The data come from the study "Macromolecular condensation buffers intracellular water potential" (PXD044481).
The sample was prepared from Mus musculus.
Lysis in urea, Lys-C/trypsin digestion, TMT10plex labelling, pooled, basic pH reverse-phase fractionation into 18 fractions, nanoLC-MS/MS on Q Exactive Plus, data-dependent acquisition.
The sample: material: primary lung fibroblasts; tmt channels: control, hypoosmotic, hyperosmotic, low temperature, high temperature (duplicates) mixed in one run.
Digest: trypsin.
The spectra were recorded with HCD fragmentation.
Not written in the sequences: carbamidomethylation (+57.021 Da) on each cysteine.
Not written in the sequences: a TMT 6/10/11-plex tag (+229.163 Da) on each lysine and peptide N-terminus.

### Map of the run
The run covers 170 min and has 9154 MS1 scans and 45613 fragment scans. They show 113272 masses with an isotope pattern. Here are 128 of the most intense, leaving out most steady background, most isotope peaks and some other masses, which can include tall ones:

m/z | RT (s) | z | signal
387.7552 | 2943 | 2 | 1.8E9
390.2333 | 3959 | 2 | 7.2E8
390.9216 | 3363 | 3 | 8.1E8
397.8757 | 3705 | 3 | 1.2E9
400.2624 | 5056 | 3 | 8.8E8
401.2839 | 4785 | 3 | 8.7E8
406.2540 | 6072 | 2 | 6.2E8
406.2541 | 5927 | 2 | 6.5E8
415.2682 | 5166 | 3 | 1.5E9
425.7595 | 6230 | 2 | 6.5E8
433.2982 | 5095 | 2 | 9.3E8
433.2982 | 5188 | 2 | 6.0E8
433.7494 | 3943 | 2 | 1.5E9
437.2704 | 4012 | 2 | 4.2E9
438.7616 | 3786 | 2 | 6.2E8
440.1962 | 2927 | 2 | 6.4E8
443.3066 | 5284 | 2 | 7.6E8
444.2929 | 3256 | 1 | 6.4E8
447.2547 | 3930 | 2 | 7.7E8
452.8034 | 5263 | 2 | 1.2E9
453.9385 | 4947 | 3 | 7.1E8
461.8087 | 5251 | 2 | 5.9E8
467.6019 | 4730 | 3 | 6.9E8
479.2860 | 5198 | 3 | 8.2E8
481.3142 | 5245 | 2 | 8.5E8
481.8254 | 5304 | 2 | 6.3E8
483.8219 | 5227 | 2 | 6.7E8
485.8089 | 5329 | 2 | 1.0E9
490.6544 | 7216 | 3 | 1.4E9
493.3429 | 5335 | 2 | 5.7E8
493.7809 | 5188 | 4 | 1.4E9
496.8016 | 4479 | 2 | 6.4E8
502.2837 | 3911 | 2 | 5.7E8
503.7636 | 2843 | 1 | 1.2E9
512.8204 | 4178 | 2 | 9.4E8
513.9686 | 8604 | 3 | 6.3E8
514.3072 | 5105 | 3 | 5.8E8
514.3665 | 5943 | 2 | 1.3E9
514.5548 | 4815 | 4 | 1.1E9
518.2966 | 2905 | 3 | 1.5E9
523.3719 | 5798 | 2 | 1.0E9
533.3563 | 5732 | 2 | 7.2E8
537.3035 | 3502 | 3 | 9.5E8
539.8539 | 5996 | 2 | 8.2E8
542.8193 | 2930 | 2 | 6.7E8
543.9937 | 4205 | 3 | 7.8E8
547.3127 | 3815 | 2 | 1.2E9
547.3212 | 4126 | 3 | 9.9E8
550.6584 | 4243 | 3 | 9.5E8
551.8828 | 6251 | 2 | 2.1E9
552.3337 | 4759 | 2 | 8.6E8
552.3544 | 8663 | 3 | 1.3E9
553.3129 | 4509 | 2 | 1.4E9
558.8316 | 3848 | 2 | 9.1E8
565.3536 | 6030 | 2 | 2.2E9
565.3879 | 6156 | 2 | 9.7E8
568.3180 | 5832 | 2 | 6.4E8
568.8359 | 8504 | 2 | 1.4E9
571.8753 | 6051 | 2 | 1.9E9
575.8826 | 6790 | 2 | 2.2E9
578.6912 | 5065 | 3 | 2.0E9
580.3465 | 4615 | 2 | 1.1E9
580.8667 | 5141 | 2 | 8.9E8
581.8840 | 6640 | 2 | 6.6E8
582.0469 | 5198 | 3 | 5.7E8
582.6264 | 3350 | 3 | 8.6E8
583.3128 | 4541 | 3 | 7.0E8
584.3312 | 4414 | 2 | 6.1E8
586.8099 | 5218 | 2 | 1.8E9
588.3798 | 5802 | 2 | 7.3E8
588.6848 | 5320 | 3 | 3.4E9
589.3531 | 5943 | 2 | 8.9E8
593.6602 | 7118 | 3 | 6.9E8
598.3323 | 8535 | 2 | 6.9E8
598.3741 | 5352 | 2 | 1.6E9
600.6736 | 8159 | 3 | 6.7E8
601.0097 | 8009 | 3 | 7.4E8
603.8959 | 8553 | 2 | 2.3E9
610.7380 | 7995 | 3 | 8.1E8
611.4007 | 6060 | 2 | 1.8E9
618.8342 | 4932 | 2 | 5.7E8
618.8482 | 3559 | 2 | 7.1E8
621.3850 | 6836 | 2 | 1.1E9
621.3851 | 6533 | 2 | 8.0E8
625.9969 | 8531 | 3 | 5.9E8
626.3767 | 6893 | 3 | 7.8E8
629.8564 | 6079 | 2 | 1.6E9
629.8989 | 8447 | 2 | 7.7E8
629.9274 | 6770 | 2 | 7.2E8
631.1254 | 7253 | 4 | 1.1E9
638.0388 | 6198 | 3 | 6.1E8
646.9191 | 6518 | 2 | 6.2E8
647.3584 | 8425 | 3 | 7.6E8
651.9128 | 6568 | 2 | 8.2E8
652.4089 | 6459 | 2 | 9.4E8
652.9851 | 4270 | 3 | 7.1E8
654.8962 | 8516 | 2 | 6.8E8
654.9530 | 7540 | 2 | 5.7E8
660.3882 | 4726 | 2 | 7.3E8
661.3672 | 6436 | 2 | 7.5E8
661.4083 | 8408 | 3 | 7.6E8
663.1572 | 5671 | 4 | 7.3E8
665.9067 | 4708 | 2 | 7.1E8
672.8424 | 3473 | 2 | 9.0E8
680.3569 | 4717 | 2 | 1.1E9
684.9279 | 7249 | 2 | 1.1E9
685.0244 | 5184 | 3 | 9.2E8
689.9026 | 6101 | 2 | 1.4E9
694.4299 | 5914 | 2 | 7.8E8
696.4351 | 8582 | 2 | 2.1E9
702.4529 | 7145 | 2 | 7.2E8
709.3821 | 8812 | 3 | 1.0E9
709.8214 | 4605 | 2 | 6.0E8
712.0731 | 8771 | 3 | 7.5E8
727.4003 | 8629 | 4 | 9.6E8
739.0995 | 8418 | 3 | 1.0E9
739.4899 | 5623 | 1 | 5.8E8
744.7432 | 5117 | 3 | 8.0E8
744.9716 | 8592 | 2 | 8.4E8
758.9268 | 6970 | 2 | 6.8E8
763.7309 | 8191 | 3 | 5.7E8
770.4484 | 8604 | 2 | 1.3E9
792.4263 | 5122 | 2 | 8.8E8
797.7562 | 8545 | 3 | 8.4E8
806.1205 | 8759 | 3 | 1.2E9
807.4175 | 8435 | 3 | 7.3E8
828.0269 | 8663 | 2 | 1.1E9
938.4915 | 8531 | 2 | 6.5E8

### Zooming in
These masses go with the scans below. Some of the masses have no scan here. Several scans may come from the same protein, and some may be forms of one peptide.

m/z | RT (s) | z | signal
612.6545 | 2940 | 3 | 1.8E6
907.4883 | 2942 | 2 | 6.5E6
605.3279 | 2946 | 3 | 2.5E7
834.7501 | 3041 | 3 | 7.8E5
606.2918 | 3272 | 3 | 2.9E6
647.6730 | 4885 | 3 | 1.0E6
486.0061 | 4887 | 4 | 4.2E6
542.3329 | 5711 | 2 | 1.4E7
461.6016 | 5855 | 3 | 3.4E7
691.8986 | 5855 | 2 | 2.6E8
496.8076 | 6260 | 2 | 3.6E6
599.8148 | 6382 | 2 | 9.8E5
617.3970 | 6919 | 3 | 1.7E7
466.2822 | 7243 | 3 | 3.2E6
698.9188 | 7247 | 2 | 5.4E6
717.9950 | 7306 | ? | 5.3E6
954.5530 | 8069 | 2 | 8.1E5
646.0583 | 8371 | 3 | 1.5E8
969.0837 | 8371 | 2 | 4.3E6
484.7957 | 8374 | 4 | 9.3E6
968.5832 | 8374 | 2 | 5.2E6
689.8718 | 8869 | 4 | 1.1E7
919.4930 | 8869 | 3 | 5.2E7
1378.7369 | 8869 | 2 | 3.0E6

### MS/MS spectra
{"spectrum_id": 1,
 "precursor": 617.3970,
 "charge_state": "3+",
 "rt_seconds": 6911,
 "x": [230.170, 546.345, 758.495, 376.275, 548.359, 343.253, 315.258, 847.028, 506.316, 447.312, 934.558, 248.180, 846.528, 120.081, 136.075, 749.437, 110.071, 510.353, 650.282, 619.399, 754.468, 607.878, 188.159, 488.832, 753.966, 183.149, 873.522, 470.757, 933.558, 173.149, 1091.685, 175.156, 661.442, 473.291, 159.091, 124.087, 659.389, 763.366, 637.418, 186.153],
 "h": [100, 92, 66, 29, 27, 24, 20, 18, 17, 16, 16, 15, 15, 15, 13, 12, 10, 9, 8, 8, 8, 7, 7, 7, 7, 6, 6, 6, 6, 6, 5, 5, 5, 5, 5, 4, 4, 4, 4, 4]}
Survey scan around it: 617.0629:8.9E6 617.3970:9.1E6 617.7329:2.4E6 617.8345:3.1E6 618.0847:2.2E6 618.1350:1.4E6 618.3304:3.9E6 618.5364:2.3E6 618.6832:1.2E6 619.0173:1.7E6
Fragment ions: 376.275 is y1; 447.312 is y2; 548.359 is y3; 661.442 is y4; 758.495 is y5; 873.522 is y6; 753.966 is y9(2+); 343.253 is b1; 506.316 is b2; 619.399 is b3; 488.832 is b4(2+); 1091.685 is b5; 546.345 is b5(2+); 315.258 is a1; 473.291 is internal KD; 749.437 is internal YLKD; 136.075 is immonium Y; 230.170 is whole tag; 754.468 is y9(2+) 13C
Proposed peptides:
1. IYLKDPITAK as its M+1 isotope	0.99

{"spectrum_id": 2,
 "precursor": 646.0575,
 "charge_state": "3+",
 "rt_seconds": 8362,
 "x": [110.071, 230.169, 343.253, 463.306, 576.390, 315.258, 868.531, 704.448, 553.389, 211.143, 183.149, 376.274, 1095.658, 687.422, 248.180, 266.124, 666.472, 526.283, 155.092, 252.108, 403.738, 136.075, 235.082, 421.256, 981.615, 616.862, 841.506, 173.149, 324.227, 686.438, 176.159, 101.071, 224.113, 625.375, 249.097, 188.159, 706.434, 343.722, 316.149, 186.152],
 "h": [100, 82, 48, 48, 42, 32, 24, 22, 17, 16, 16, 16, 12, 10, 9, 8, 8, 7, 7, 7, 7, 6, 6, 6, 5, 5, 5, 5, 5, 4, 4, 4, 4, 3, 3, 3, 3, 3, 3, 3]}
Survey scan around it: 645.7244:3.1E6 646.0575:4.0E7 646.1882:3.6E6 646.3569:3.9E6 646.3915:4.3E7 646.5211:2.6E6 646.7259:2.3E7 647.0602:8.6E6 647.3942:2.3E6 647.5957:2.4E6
Fragment ions: 376.274 is y1; 463.306 is y2; 576.390 is y3; 704.448 is y4; 841.506 is y5; 421.256 is y5(2+); 343.253 is b1; 553.389 is b3; 666.472 is b4; 868.531 is b6; 981.615 is b7; 1095.658 is b8; 616.862 is b9(2+); 686.438 is y4-H2O; 687.422 is y4-NH3; 343.722 is y4-H2O(2+); 315.258 is a1; 183.149 is internal PL-CO; 211.143 is internal PL; 224.113 is internal NH-CO; 252.108 is internal NH; 266.124 is internal HQ; 316.149 is internal LSD; 324.227 is internal PLL; 526.283 is internal PLLSD; 101.071 is immonium Q; 110.071 is immonium H; 230.169 is whole tag
Proposed peptides:
1. IPLLSDLNHQISK	0.99

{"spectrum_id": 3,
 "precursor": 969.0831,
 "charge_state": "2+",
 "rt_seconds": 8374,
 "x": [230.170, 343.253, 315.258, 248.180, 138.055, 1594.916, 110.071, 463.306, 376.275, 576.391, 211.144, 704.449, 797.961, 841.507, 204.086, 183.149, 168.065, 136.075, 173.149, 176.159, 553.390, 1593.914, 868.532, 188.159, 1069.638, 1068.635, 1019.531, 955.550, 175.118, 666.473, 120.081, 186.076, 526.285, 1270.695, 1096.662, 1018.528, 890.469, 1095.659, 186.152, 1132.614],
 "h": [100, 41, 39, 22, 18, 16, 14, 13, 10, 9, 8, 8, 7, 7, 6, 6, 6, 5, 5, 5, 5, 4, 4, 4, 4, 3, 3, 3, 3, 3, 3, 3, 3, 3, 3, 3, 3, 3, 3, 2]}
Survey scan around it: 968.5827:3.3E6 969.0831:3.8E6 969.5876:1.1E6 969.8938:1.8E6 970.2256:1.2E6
Fragment ions: 376.275 is y1; 463.306 is y2; 576.391 is y3; 704.449 is y4; 841.507 is y5; 955.550 is y6; 1068.635 is y7; 1270.695 is y9; 1593.914 is y12; 343.253 is b1; 553.390 is b3; 666.473 is b4; 868.532 is b6; 1095.659 is b8; 315.258 is a1; 183.149 is internal PL-CO; 211.144 is internal PL; 526.285 is internal PLLSD; 110.071 is immonium H; 230.170 is whole tag; 1069.638 is y7 13C; 1096.662 is b8 13C; 1594.916 is y12 13C
Proposed peptides:
1. IPLLSDLNHQISK as its M+1 isotope	0.99

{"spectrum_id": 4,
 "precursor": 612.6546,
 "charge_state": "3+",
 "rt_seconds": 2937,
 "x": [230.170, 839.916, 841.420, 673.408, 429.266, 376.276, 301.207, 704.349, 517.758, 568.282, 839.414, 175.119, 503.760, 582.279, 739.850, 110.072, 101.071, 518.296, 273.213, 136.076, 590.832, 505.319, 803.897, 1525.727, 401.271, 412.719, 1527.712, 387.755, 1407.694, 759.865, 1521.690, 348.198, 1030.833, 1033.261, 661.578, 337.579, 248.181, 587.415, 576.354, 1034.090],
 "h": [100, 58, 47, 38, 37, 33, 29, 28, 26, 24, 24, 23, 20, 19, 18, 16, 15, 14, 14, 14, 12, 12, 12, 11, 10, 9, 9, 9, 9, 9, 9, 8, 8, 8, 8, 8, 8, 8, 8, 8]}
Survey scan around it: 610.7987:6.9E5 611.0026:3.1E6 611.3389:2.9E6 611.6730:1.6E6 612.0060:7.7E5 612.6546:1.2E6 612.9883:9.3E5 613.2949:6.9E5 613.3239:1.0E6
Fragment ions: 376.276 is y1; 505.319 is y2; 576.354 is y3; 673.408 is y4; 1407.694 is y11; 704.349 is y11(2+); 301.207 is b1; 429.266 is b2; 759.865 is y12-NH3(2+); 273.213 is a1; 401.271 is a2; 101.071 is immonium Q; 230.170 is whole tag
Proposed peptides:
1. AQPSQAAEEPAEK with a sodium ion in place of a proton (+21.982 Da) (unlocalised)	0.90

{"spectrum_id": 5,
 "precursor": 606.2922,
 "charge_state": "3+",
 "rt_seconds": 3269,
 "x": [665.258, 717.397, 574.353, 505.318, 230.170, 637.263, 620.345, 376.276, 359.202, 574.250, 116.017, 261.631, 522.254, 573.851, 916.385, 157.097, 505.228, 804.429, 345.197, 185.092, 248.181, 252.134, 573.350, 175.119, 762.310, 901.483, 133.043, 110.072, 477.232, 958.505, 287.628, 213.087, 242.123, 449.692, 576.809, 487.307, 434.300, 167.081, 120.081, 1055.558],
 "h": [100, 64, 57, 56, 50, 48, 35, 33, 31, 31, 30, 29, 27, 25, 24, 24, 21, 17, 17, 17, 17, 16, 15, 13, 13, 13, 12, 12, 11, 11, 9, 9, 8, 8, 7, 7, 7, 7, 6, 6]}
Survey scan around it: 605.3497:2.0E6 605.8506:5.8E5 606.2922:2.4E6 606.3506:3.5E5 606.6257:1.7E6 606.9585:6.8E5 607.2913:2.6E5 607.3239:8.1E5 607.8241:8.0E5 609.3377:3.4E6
Fragment ions: 376.276 is y1; 505.318 is y2; 620.345 is y3; 717.397 is y4; 359.202 is y4(2+); 804.429 is y5; 901.483 is y6; 958.505 is y7; 1055.558 is y8; 576.809 is y9(2+); 345.197 is b1; 505.228 is b2; 665.258 is b3; 762.310 is b4; 916.385 is b6; 487.307 is y2-H2O; 477.232 is a2; 637.263 is a3; 157.097 is internal PS-CO; 167.081 is internal PS-H2O; 185.092 is internal PS; 213.087 is internal PD; 252.134 is internal PPG; 133.043 is immonium C(cam); 230.170 is whole tag
Proposed peptides:
1. DCCPPGPSPDEK	0.99

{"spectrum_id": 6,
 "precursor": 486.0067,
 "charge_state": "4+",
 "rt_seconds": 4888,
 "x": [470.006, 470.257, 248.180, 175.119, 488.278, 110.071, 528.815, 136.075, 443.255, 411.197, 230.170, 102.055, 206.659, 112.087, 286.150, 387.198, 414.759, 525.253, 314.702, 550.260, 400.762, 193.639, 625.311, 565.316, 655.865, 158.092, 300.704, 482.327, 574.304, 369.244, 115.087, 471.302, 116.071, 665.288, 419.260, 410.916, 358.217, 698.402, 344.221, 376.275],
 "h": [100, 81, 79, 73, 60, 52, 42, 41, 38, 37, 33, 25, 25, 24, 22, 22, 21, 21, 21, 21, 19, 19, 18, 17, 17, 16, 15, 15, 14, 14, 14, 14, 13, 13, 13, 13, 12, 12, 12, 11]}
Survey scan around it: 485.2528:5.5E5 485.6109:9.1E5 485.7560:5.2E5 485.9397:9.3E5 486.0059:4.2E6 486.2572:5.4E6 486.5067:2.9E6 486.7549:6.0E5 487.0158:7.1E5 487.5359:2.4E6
Fragment ions: 175.119 is y1; 193.639 is b1(2+); 314.702 is b3(2+); 358.217 is b4(2+); 414.759 is b5(2+); 471.302 is b6(2+); 528.815 is b7(2+); 443.255 is b9(3+); 158.092 is y1-NH3; 286.150 is y2-H2O; 387.198 is y3-CH4SO; 550.260 is y4-CH4SO; 665.288 is y5-CH4SO; 482.327 is b2-NH3; 698.402 is b4-NH3; 655.865 is b9-NH3(2+); 470.006 is parent-CH4SO(4+); 102.055 is immonium E; 112.087 is immonium R-NH3; 136.075 is immonium Y; 230.170 is whole tag; 470.257 is parent-CH4SO(4+) 13C
Proposed peptides:
1. RIESLIDRDYM(+15.99)ER	0.99

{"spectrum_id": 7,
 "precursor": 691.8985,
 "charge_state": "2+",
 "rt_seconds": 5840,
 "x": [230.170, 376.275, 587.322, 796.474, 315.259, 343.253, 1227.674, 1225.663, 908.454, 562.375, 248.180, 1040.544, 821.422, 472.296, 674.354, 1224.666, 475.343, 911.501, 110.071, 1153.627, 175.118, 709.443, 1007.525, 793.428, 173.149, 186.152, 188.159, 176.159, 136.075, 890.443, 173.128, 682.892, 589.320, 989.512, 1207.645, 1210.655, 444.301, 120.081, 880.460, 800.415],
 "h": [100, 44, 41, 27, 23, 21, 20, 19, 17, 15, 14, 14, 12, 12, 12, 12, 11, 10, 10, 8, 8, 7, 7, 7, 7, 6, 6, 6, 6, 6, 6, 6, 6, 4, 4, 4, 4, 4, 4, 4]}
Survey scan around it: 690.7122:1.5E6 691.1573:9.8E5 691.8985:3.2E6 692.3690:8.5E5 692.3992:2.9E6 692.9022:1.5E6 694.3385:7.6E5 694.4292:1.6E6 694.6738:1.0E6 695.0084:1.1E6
Fragment ions: 376.275 is y1; 475.343 is y2; 562.375 is y3; 709.443 is y4; 796.474 is y5; 911.501 is y6; 1040.544 is y7; 343.253 is b1; 472.296 is b2; 587.322 is b3; 674.354 is b4; 821.422 is b5; 908.454 is b6; 1007.525 is b7; 890.443 is b6-H2O; 989.512 is b7-H2O; 315.259 is a1; 444.301 is a2; 793.428 is a5; 880.460 is a6; 682.892 is parent-H2O(2+); 120.081 is immonium F; 230.170 is whole tag
Proposed peptides:
1. IEDSFSVK	0.99

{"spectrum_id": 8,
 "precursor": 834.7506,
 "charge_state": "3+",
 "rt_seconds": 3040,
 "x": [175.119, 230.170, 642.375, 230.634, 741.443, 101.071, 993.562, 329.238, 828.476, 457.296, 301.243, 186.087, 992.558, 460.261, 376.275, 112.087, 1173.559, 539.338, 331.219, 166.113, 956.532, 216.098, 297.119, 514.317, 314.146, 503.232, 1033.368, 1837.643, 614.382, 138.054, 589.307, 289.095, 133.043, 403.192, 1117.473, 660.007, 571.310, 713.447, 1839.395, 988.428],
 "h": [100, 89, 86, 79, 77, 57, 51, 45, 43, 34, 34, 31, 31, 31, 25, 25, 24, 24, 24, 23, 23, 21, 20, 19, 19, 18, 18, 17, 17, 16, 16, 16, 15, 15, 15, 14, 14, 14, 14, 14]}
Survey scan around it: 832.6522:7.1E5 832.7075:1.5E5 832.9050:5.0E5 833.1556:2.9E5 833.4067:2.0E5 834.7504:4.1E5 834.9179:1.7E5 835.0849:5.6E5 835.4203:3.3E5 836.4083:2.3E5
Fragment ions: 175.119 is y1; 331.219 is y2; 166.113 is y2(2+); 460.261 is y3; 230.634 is y3(2+); 403.192 is y6(2+); 503.232 is y8(2+); 329.238 is b1; 457.296 is b2; 514.317 is b3; 642.375 is b4; 741.443 is b5; 828.476 is b6; 956.532 is b7; 988.428 is y8-NH3; 1117.473 is y9-NH3; 301.243 is a1; 614.382 is a4; 713.447 is a5; 186.087 is internal QG; 216.098 is internal SQ; 314.146 is internal QGQ; 101.071 is immonium Q; 112.087 is immonium R-NH3; 230.170 is whole tag
Proposed peptides:
1. VQGQVSQQGQVEAEETDERR	0.99

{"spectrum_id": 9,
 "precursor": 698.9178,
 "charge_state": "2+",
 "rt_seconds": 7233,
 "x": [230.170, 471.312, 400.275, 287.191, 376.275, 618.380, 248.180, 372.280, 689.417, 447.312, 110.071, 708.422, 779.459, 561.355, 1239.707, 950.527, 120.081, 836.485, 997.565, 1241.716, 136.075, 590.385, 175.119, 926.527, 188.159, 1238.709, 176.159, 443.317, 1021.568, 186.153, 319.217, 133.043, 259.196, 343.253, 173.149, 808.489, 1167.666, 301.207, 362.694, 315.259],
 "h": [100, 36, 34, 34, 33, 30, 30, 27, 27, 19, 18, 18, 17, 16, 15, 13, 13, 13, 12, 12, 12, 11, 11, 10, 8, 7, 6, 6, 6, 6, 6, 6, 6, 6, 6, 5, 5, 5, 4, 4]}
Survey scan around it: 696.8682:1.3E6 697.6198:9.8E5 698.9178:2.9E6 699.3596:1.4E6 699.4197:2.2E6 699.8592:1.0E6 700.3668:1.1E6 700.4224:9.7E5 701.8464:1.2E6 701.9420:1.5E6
Fragment ions: 376.275 is y1; 447.312 is y2; 561.355 is y3; 708.422 is y4; 779.459 is y5; 926.527 is y6; 997.565 is y7; 287.191 is b1; 400.275 is b2; 471.312 is b3; 618.380 is b4; 689.417 is b5; 836.485 is b6; 950.527 is b7; 1021.568 is b8; 259.196 is a1; 372.280 is a2; 443.317 is a3; 590.385 is a4; 808.489 is a6; 120.081 is immonium F; 230.170 is whole tag
Proposed peptides:
1. GIAFAFNAK	0.99

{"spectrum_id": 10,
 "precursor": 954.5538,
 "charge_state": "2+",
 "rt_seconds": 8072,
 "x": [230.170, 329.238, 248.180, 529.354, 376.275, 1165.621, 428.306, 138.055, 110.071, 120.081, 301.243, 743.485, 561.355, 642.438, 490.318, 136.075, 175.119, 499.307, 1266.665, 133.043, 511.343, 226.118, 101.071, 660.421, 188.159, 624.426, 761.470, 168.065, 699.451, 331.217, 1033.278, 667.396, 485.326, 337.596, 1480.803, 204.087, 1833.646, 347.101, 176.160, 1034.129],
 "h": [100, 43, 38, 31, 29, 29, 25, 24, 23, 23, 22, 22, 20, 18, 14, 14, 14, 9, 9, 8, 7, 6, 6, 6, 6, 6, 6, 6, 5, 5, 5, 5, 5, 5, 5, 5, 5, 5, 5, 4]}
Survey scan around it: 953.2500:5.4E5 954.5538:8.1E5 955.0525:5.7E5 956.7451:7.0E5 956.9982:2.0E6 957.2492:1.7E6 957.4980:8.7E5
Fragment ions: 376.275 is y1; 490.318 is y2; 561.355 is y3; 660.421 is y4; 761.470 is y5; 1165.621 is y8; 1266.665 is y9; 1480.803 is y11; 329.238 is b1; 428.306 is b2; 529.354 is b3; 642.438 is b4; 743.485 is b5; 511.343 is b3-H2O; 624.426 is b4-H2O; 301.243 is a1; 120.081 is immonium F; 133.043 is immonium C(cam); 230.170 is whole tag
Proposed peptides:
1. VVTLTPFCTVANK	0.99

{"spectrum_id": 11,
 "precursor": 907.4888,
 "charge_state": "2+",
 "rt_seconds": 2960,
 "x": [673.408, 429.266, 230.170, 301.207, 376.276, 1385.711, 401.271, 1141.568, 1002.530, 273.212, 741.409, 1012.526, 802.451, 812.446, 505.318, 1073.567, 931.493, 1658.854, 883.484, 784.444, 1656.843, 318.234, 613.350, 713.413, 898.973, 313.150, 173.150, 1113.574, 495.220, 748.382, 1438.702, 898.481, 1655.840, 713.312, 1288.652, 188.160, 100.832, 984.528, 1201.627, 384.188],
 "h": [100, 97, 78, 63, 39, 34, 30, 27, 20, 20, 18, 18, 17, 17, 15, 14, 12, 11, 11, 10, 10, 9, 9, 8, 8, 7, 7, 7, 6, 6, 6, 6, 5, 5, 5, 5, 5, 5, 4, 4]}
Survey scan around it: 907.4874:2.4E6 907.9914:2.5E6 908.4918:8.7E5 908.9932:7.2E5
Compared with scan 4, the neutral mass is about 21.98 Da lighter. Shared peaks include scan 4's b1, b2, y1, y2 and y4. Moved by the same mass: that scan's y11 to 1385.711.
Fragment ions: 376.276 is y1; 505.318 is y2; 673.408 is y4; 802.451 is y5; 931.493 is y6; 1002.530 is y7; 1073.567 is y8; 1201.627 is y9; 1288.652 is y10; 1385.711 is y11; 301.207 is b1; 429.266 is b2; 613.350 is b4; 741.409 is b5; 812.446 is b6; 883.484 is b7; 1012.526 is b8; 1141.568 is b9; 1438.702 is b12; 784.444 is y5-H2O; 984.528 is y7-H2O; 748.382 is y12-H2O(2+); 273.212 is a1; 401.271 is a2; 713.413 is a5; 1113.574 is a9; 898.481 is parent-H2O(2+); 898.973 is parent-NH3(2+); 313.150 is internal QPS; 384.188 is internal PSQA; 230.170 is whole tag
Proposed peptides:
1. AQPSQAAEEPAEK	0.99

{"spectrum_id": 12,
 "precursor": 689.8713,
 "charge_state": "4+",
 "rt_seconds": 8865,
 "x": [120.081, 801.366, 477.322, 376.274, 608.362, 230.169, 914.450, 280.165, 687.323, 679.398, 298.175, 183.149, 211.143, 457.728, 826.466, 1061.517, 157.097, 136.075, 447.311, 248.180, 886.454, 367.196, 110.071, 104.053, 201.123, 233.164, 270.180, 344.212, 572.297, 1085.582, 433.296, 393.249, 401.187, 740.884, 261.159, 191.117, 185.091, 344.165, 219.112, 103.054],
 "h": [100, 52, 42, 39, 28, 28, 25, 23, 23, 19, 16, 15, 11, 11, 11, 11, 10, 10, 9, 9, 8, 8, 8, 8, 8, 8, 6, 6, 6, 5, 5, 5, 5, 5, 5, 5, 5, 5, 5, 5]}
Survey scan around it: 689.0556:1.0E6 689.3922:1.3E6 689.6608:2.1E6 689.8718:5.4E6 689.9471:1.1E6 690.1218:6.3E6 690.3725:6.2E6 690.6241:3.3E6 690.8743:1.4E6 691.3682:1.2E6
Fragment ions: 376.274 is y1; 477.322 is y2; 608.362 is y3; 679.398 is y4; 826.466 is y5; 1085.582 is y8; 344.212 is b1; 572.297 is b3; 687.323 is b4; 801.366 is b5; 914.450 is b6; 1061.517 is b7; 886.454 is a6; 157.097 is internal SP-CO; 183.149 is internal PL-CO; 185.091 is internal SP; 191.117 is internal AF-CO; 201.123 is internal LS; 211.143 is internal PL; 219.112 is internal AF; 233.164 is internal IF-CO; 261.159 is internal IF; 280.165 is internal LSP-H2O; 298.175 is internal LSP; 104.053 is immonium M; 120.081 is immonium F; 230.169 is whole tag
Proposed peptides:
1. NNNDNIFLSPLSISTAFAMTK	0.99

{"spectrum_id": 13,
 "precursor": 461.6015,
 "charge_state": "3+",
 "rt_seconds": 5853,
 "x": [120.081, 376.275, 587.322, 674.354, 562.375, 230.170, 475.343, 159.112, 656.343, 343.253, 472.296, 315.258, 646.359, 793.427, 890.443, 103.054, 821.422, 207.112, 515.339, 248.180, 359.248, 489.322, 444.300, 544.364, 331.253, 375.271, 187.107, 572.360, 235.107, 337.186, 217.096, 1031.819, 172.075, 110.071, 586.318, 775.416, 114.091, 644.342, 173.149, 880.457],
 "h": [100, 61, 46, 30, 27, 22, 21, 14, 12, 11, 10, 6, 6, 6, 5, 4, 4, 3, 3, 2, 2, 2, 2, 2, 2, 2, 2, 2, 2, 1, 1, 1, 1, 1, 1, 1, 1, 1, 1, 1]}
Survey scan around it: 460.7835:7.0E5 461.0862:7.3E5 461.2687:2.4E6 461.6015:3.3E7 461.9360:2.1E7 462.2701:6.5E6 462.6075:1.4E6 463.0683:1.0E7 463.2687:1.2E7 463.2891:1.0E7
The same neutral mass as scan 7, at another charge and at about the same time. Recurring here: scan 7's b1, b2, b3, b4, b5, y1, y2 and y3.
Fragment ions: 376.275 is y1; 475.343 is y2; 562.375 is y3; 343.253 is b1; 472.296 is b2; 587.322 is b3; 674.354 is b4; 821.422 is b5; 359.248 is y1-NH3; 544.364 is y3-H2O; 656.343 is b4-H2O; 890.443 is b6-H2O; 315.258 is a1; 444.300 is a2; 646.359 is a4; 793.427 is a5; 159.112 is internal SV-CO; 187.107 is internal SV; 207.112 is internal SF-CO; 217.096 is internal SF-H2O; 235.107 is internal SF; 120.081 is immonium F; 230.170 is whole tag
Proposed peptides:
1. IEDSFSVK	0.99

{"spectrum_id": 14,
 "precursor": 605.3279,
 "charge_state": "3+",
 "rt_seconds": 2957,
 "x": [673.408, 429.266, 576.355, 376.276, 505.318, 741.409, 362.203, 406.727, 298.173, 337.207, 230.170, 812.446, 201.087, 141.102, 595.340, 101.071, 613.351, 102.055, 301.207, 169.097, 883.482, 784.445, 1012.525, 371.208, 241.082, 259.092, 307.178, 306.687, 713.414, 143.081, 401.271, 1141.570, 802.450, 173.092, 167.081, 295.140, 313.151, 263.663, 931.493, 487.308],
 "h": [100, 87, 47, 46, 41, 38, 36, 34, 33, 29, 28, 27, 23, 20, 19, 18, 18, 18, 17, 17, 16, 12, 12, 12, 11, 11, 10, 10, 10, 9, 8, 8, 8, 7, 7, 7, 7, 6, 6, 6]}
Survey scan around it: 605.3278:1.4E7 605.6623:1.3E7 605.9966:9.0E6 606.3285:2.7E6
The same neutral mass as scan 11, at another charge and at about the same time. Shared peaks include scan 11's b7, b8, b9, y1, y2, y4, y5 and y6.
Fragment ions: 376.276 is y1; 505.318 is y2; 576.355 is y3; 673.408 is y4; 337.207 is y4(2+); 802.450 is y5; 931.493 is y6; 301.207 is b1; 429.266 is b2; 613.351 is b4; 741.409 is b5; 812.446 is b6; 883.482 is b7; 1012.525 is b8; 1141.570 is b9; 487.308 is y2-H2O; 784.445 is y5-H2O; 595.340 is b4-H2O; 401.271 is a2; 713.414 is a5; 141.102 is internal PA-CO; 143.081 is internal AA; 169.097 is internal PA; 173.092 is internal AE-CO; 201.087 is internal AE; 241.082 is internal EE-H2O; 259.092 is internal EE; 295.140 is internal QPS-H2O; 313.151 is internal QPS; 101.071 is immonium Q; 102.055 is immonium E; 230.170 is whole tag
Proposed peptides:
1. AQPSQAAEEPAEK	0.99

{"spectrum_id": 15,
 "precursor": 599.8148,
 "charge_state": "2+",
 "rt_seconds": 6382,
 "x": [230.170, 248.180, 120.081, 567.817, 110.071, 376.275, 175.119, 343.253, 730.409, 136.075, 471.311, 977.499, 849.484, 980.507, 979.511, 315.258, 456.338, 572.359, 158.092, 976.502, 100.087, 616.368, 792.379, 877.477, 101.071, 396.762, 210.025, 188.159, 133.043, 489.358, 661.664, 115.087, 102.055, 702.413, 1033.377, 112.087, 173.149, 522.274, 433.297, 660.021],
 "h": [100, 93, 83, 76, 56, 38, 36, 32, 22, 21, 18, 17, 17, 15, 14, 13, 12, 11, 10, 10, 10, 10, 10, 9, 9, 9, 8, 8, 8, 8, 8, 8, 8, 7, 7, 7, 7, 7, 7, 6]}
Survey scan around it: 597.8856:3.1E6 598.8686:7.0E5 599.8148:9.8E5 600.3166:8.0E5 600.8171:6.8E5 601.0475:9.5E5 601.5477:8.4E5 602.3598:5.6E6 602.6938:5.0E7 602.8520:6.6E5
Fragment ions: 175.119 is y1; 343.253 is b1; 456.338 is b2; 616.368 is b3; 730.409 is b4; 877.477 is b5; 158.092 is y1-NH3; 792.379 is y6-CH4SO; 315.258 is a1; 702.413 is a4; 849.484 is a5; 567.817 is parent-CH4SO(2+); 112.087 is immonium R-NH3; 120.081 is immonium F; 133.043 is immonium C(cam); 230.170 is whole tag
Proposed peptides:
1. LLCNFM(+15.99)R	0.99

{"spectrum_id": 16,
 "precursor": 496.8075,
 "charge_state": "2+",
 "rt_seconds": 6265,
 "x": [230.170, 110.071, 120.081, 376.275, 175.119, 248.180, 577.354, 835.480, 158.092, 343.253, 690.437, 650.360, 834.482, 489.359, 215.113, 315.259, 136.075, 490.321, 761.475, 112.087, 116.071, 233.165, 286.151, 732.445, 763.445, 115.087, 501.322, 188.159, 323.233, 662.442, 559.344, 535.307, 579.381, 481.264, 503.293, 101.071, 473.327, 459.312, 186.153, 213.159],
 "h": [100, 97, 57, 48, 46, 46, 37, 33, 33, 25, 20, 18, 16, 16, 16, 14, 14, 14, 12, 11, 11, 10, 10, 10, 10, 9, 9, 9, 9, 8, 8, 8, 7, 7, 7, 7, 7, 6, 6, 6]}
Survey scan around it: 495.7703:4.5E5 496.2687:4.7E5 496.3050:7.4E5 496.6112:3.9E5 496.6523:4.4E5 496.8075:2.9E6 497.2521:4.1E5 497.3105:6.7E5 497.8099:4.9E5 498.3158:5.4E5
Fragment ions: 175.119 is y1; 503.293 is y5; 650.360 is y6; 343.253 is b1; 490.321 is b2; 577.354 is b3; 690.437 is b4; 761.475 is b5; 158.092 is y1-NH3; 215.113 is y2-NH3; 286.151 is y3-NH3; 559.344 is b3-H2O; 315.259 is a1; 662.442 is a4; 112.087 is immonium R-NH3; 120.081 is immonium F; 230.170 is whole tag
Proposed peptides:
1. LFSLAGR	0.99

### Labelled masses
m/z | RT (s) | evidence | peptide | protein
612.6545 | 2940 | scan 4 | AQPSQAAEEPAEK with a sodium ion in place of a proton (+21.982 Da); the site is not settled | Psma1
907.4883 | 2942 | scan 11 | AQPSQAAEEPAEK | Psma1
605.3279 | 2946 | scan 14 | AQPSQAAEEPAEK | Psma1
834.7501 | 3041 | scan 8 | VQGQVSQQGQVEAEETDERR | Leng1
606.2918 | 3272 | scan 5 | DCCPPGPSPDEK | Leng1
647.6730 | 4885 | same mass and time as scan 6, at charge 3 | RIESLIDRDYM(+15.99)ER | Cul4a (or a close relative)
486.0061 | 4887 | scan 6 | RIESLIDRDYM(+15.99)ER | Cul4a (or a close relative)
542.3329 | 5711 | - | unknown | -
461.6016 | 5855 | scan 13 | IEDSFSVK | SERPINC1 of Bos taurus, a contaminant
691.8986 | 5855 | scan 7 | IEDSFSVK | SERPINC1 of Bos taurus, a contaminant
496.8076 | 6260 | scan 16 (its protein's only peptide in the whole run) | LFSLAGR | Irak3 (rests on one peptide)
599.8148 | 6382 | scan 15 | LLCNFM(+15.99)R | Psma1
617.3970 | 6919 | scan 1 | IYLKDPITAK as its M+1 isotope | Vps13c
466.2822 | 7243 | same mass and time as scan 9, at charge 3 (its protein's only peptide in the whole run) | GIAFAFNAK | Xpo7 (rests on one peptide)
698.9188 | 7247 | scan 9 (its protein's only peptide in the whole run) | GIAFAFNAK | Xpo7 (rests on one peptide)
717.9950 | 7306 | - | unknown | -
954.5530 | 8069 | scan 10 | VVTLTPFCTVANK | Vps13c
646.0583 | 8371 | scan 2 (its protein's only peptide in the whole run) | IPLLSDLNHQISK | Prdx4 (rests on one peptide)
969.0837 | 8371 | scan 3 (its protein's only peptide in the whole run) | IPLLSDLNHQISK as its M+1 isotope | Prdx4 (rests on one peptide)
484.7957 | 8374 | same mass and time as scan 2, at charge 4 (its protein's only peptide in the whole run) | IPLLSDLNHQISK | Prdx4 (rests on one peptide)
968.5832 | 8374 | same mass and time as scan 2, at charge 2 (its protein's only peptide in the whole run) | IPLLSDLNHQISK | Prdx4 (rests on one peptide)
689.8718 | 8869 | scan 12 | NNNDNIFLSPLSISTAFAMTK | SERPINC1 of Bos taurus, a contaminant
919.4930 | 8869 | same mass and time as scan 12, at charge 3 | NNNDNIFLSPLSISTAFAMTK | SERPINC1 of Bos taurus, a contaminant
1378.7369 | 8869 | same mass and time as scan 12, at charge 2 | NNNDNIFLSPLSISTAFAMTK | SERPINC1 of Bos taurus, a contaminant

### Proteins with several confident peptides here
- Scans 1 and 10: 2 peptides of Intermembrane lipid transfer protein VPS13C (Vps13c, Q8BX70). These scans cover residues 2860-2872 and 3706-3715 of its 3748 residues.
- Scans 4, 11, 14 and 15: 2 peptides of Proteasome subunit alpha type-1 (Psma1, Q9R1P4). These scans cover residues 83-89 and 244-256 of its 263 residues.
- Scans 5 and 8: 2 peptides of Leukocyte receptor cluster member 1 homolog (Leng1, Q9DB98). These scans cover residues 139-150 and 218-237 of its 261 residues.
- Scans 7, 12 and 13: 2 peptides of Antithrombin-III (SERPINC1, P41361, Bos taurus), a common contaminant. These scans cover residues 104-124 and 358-365 of its 465 residues.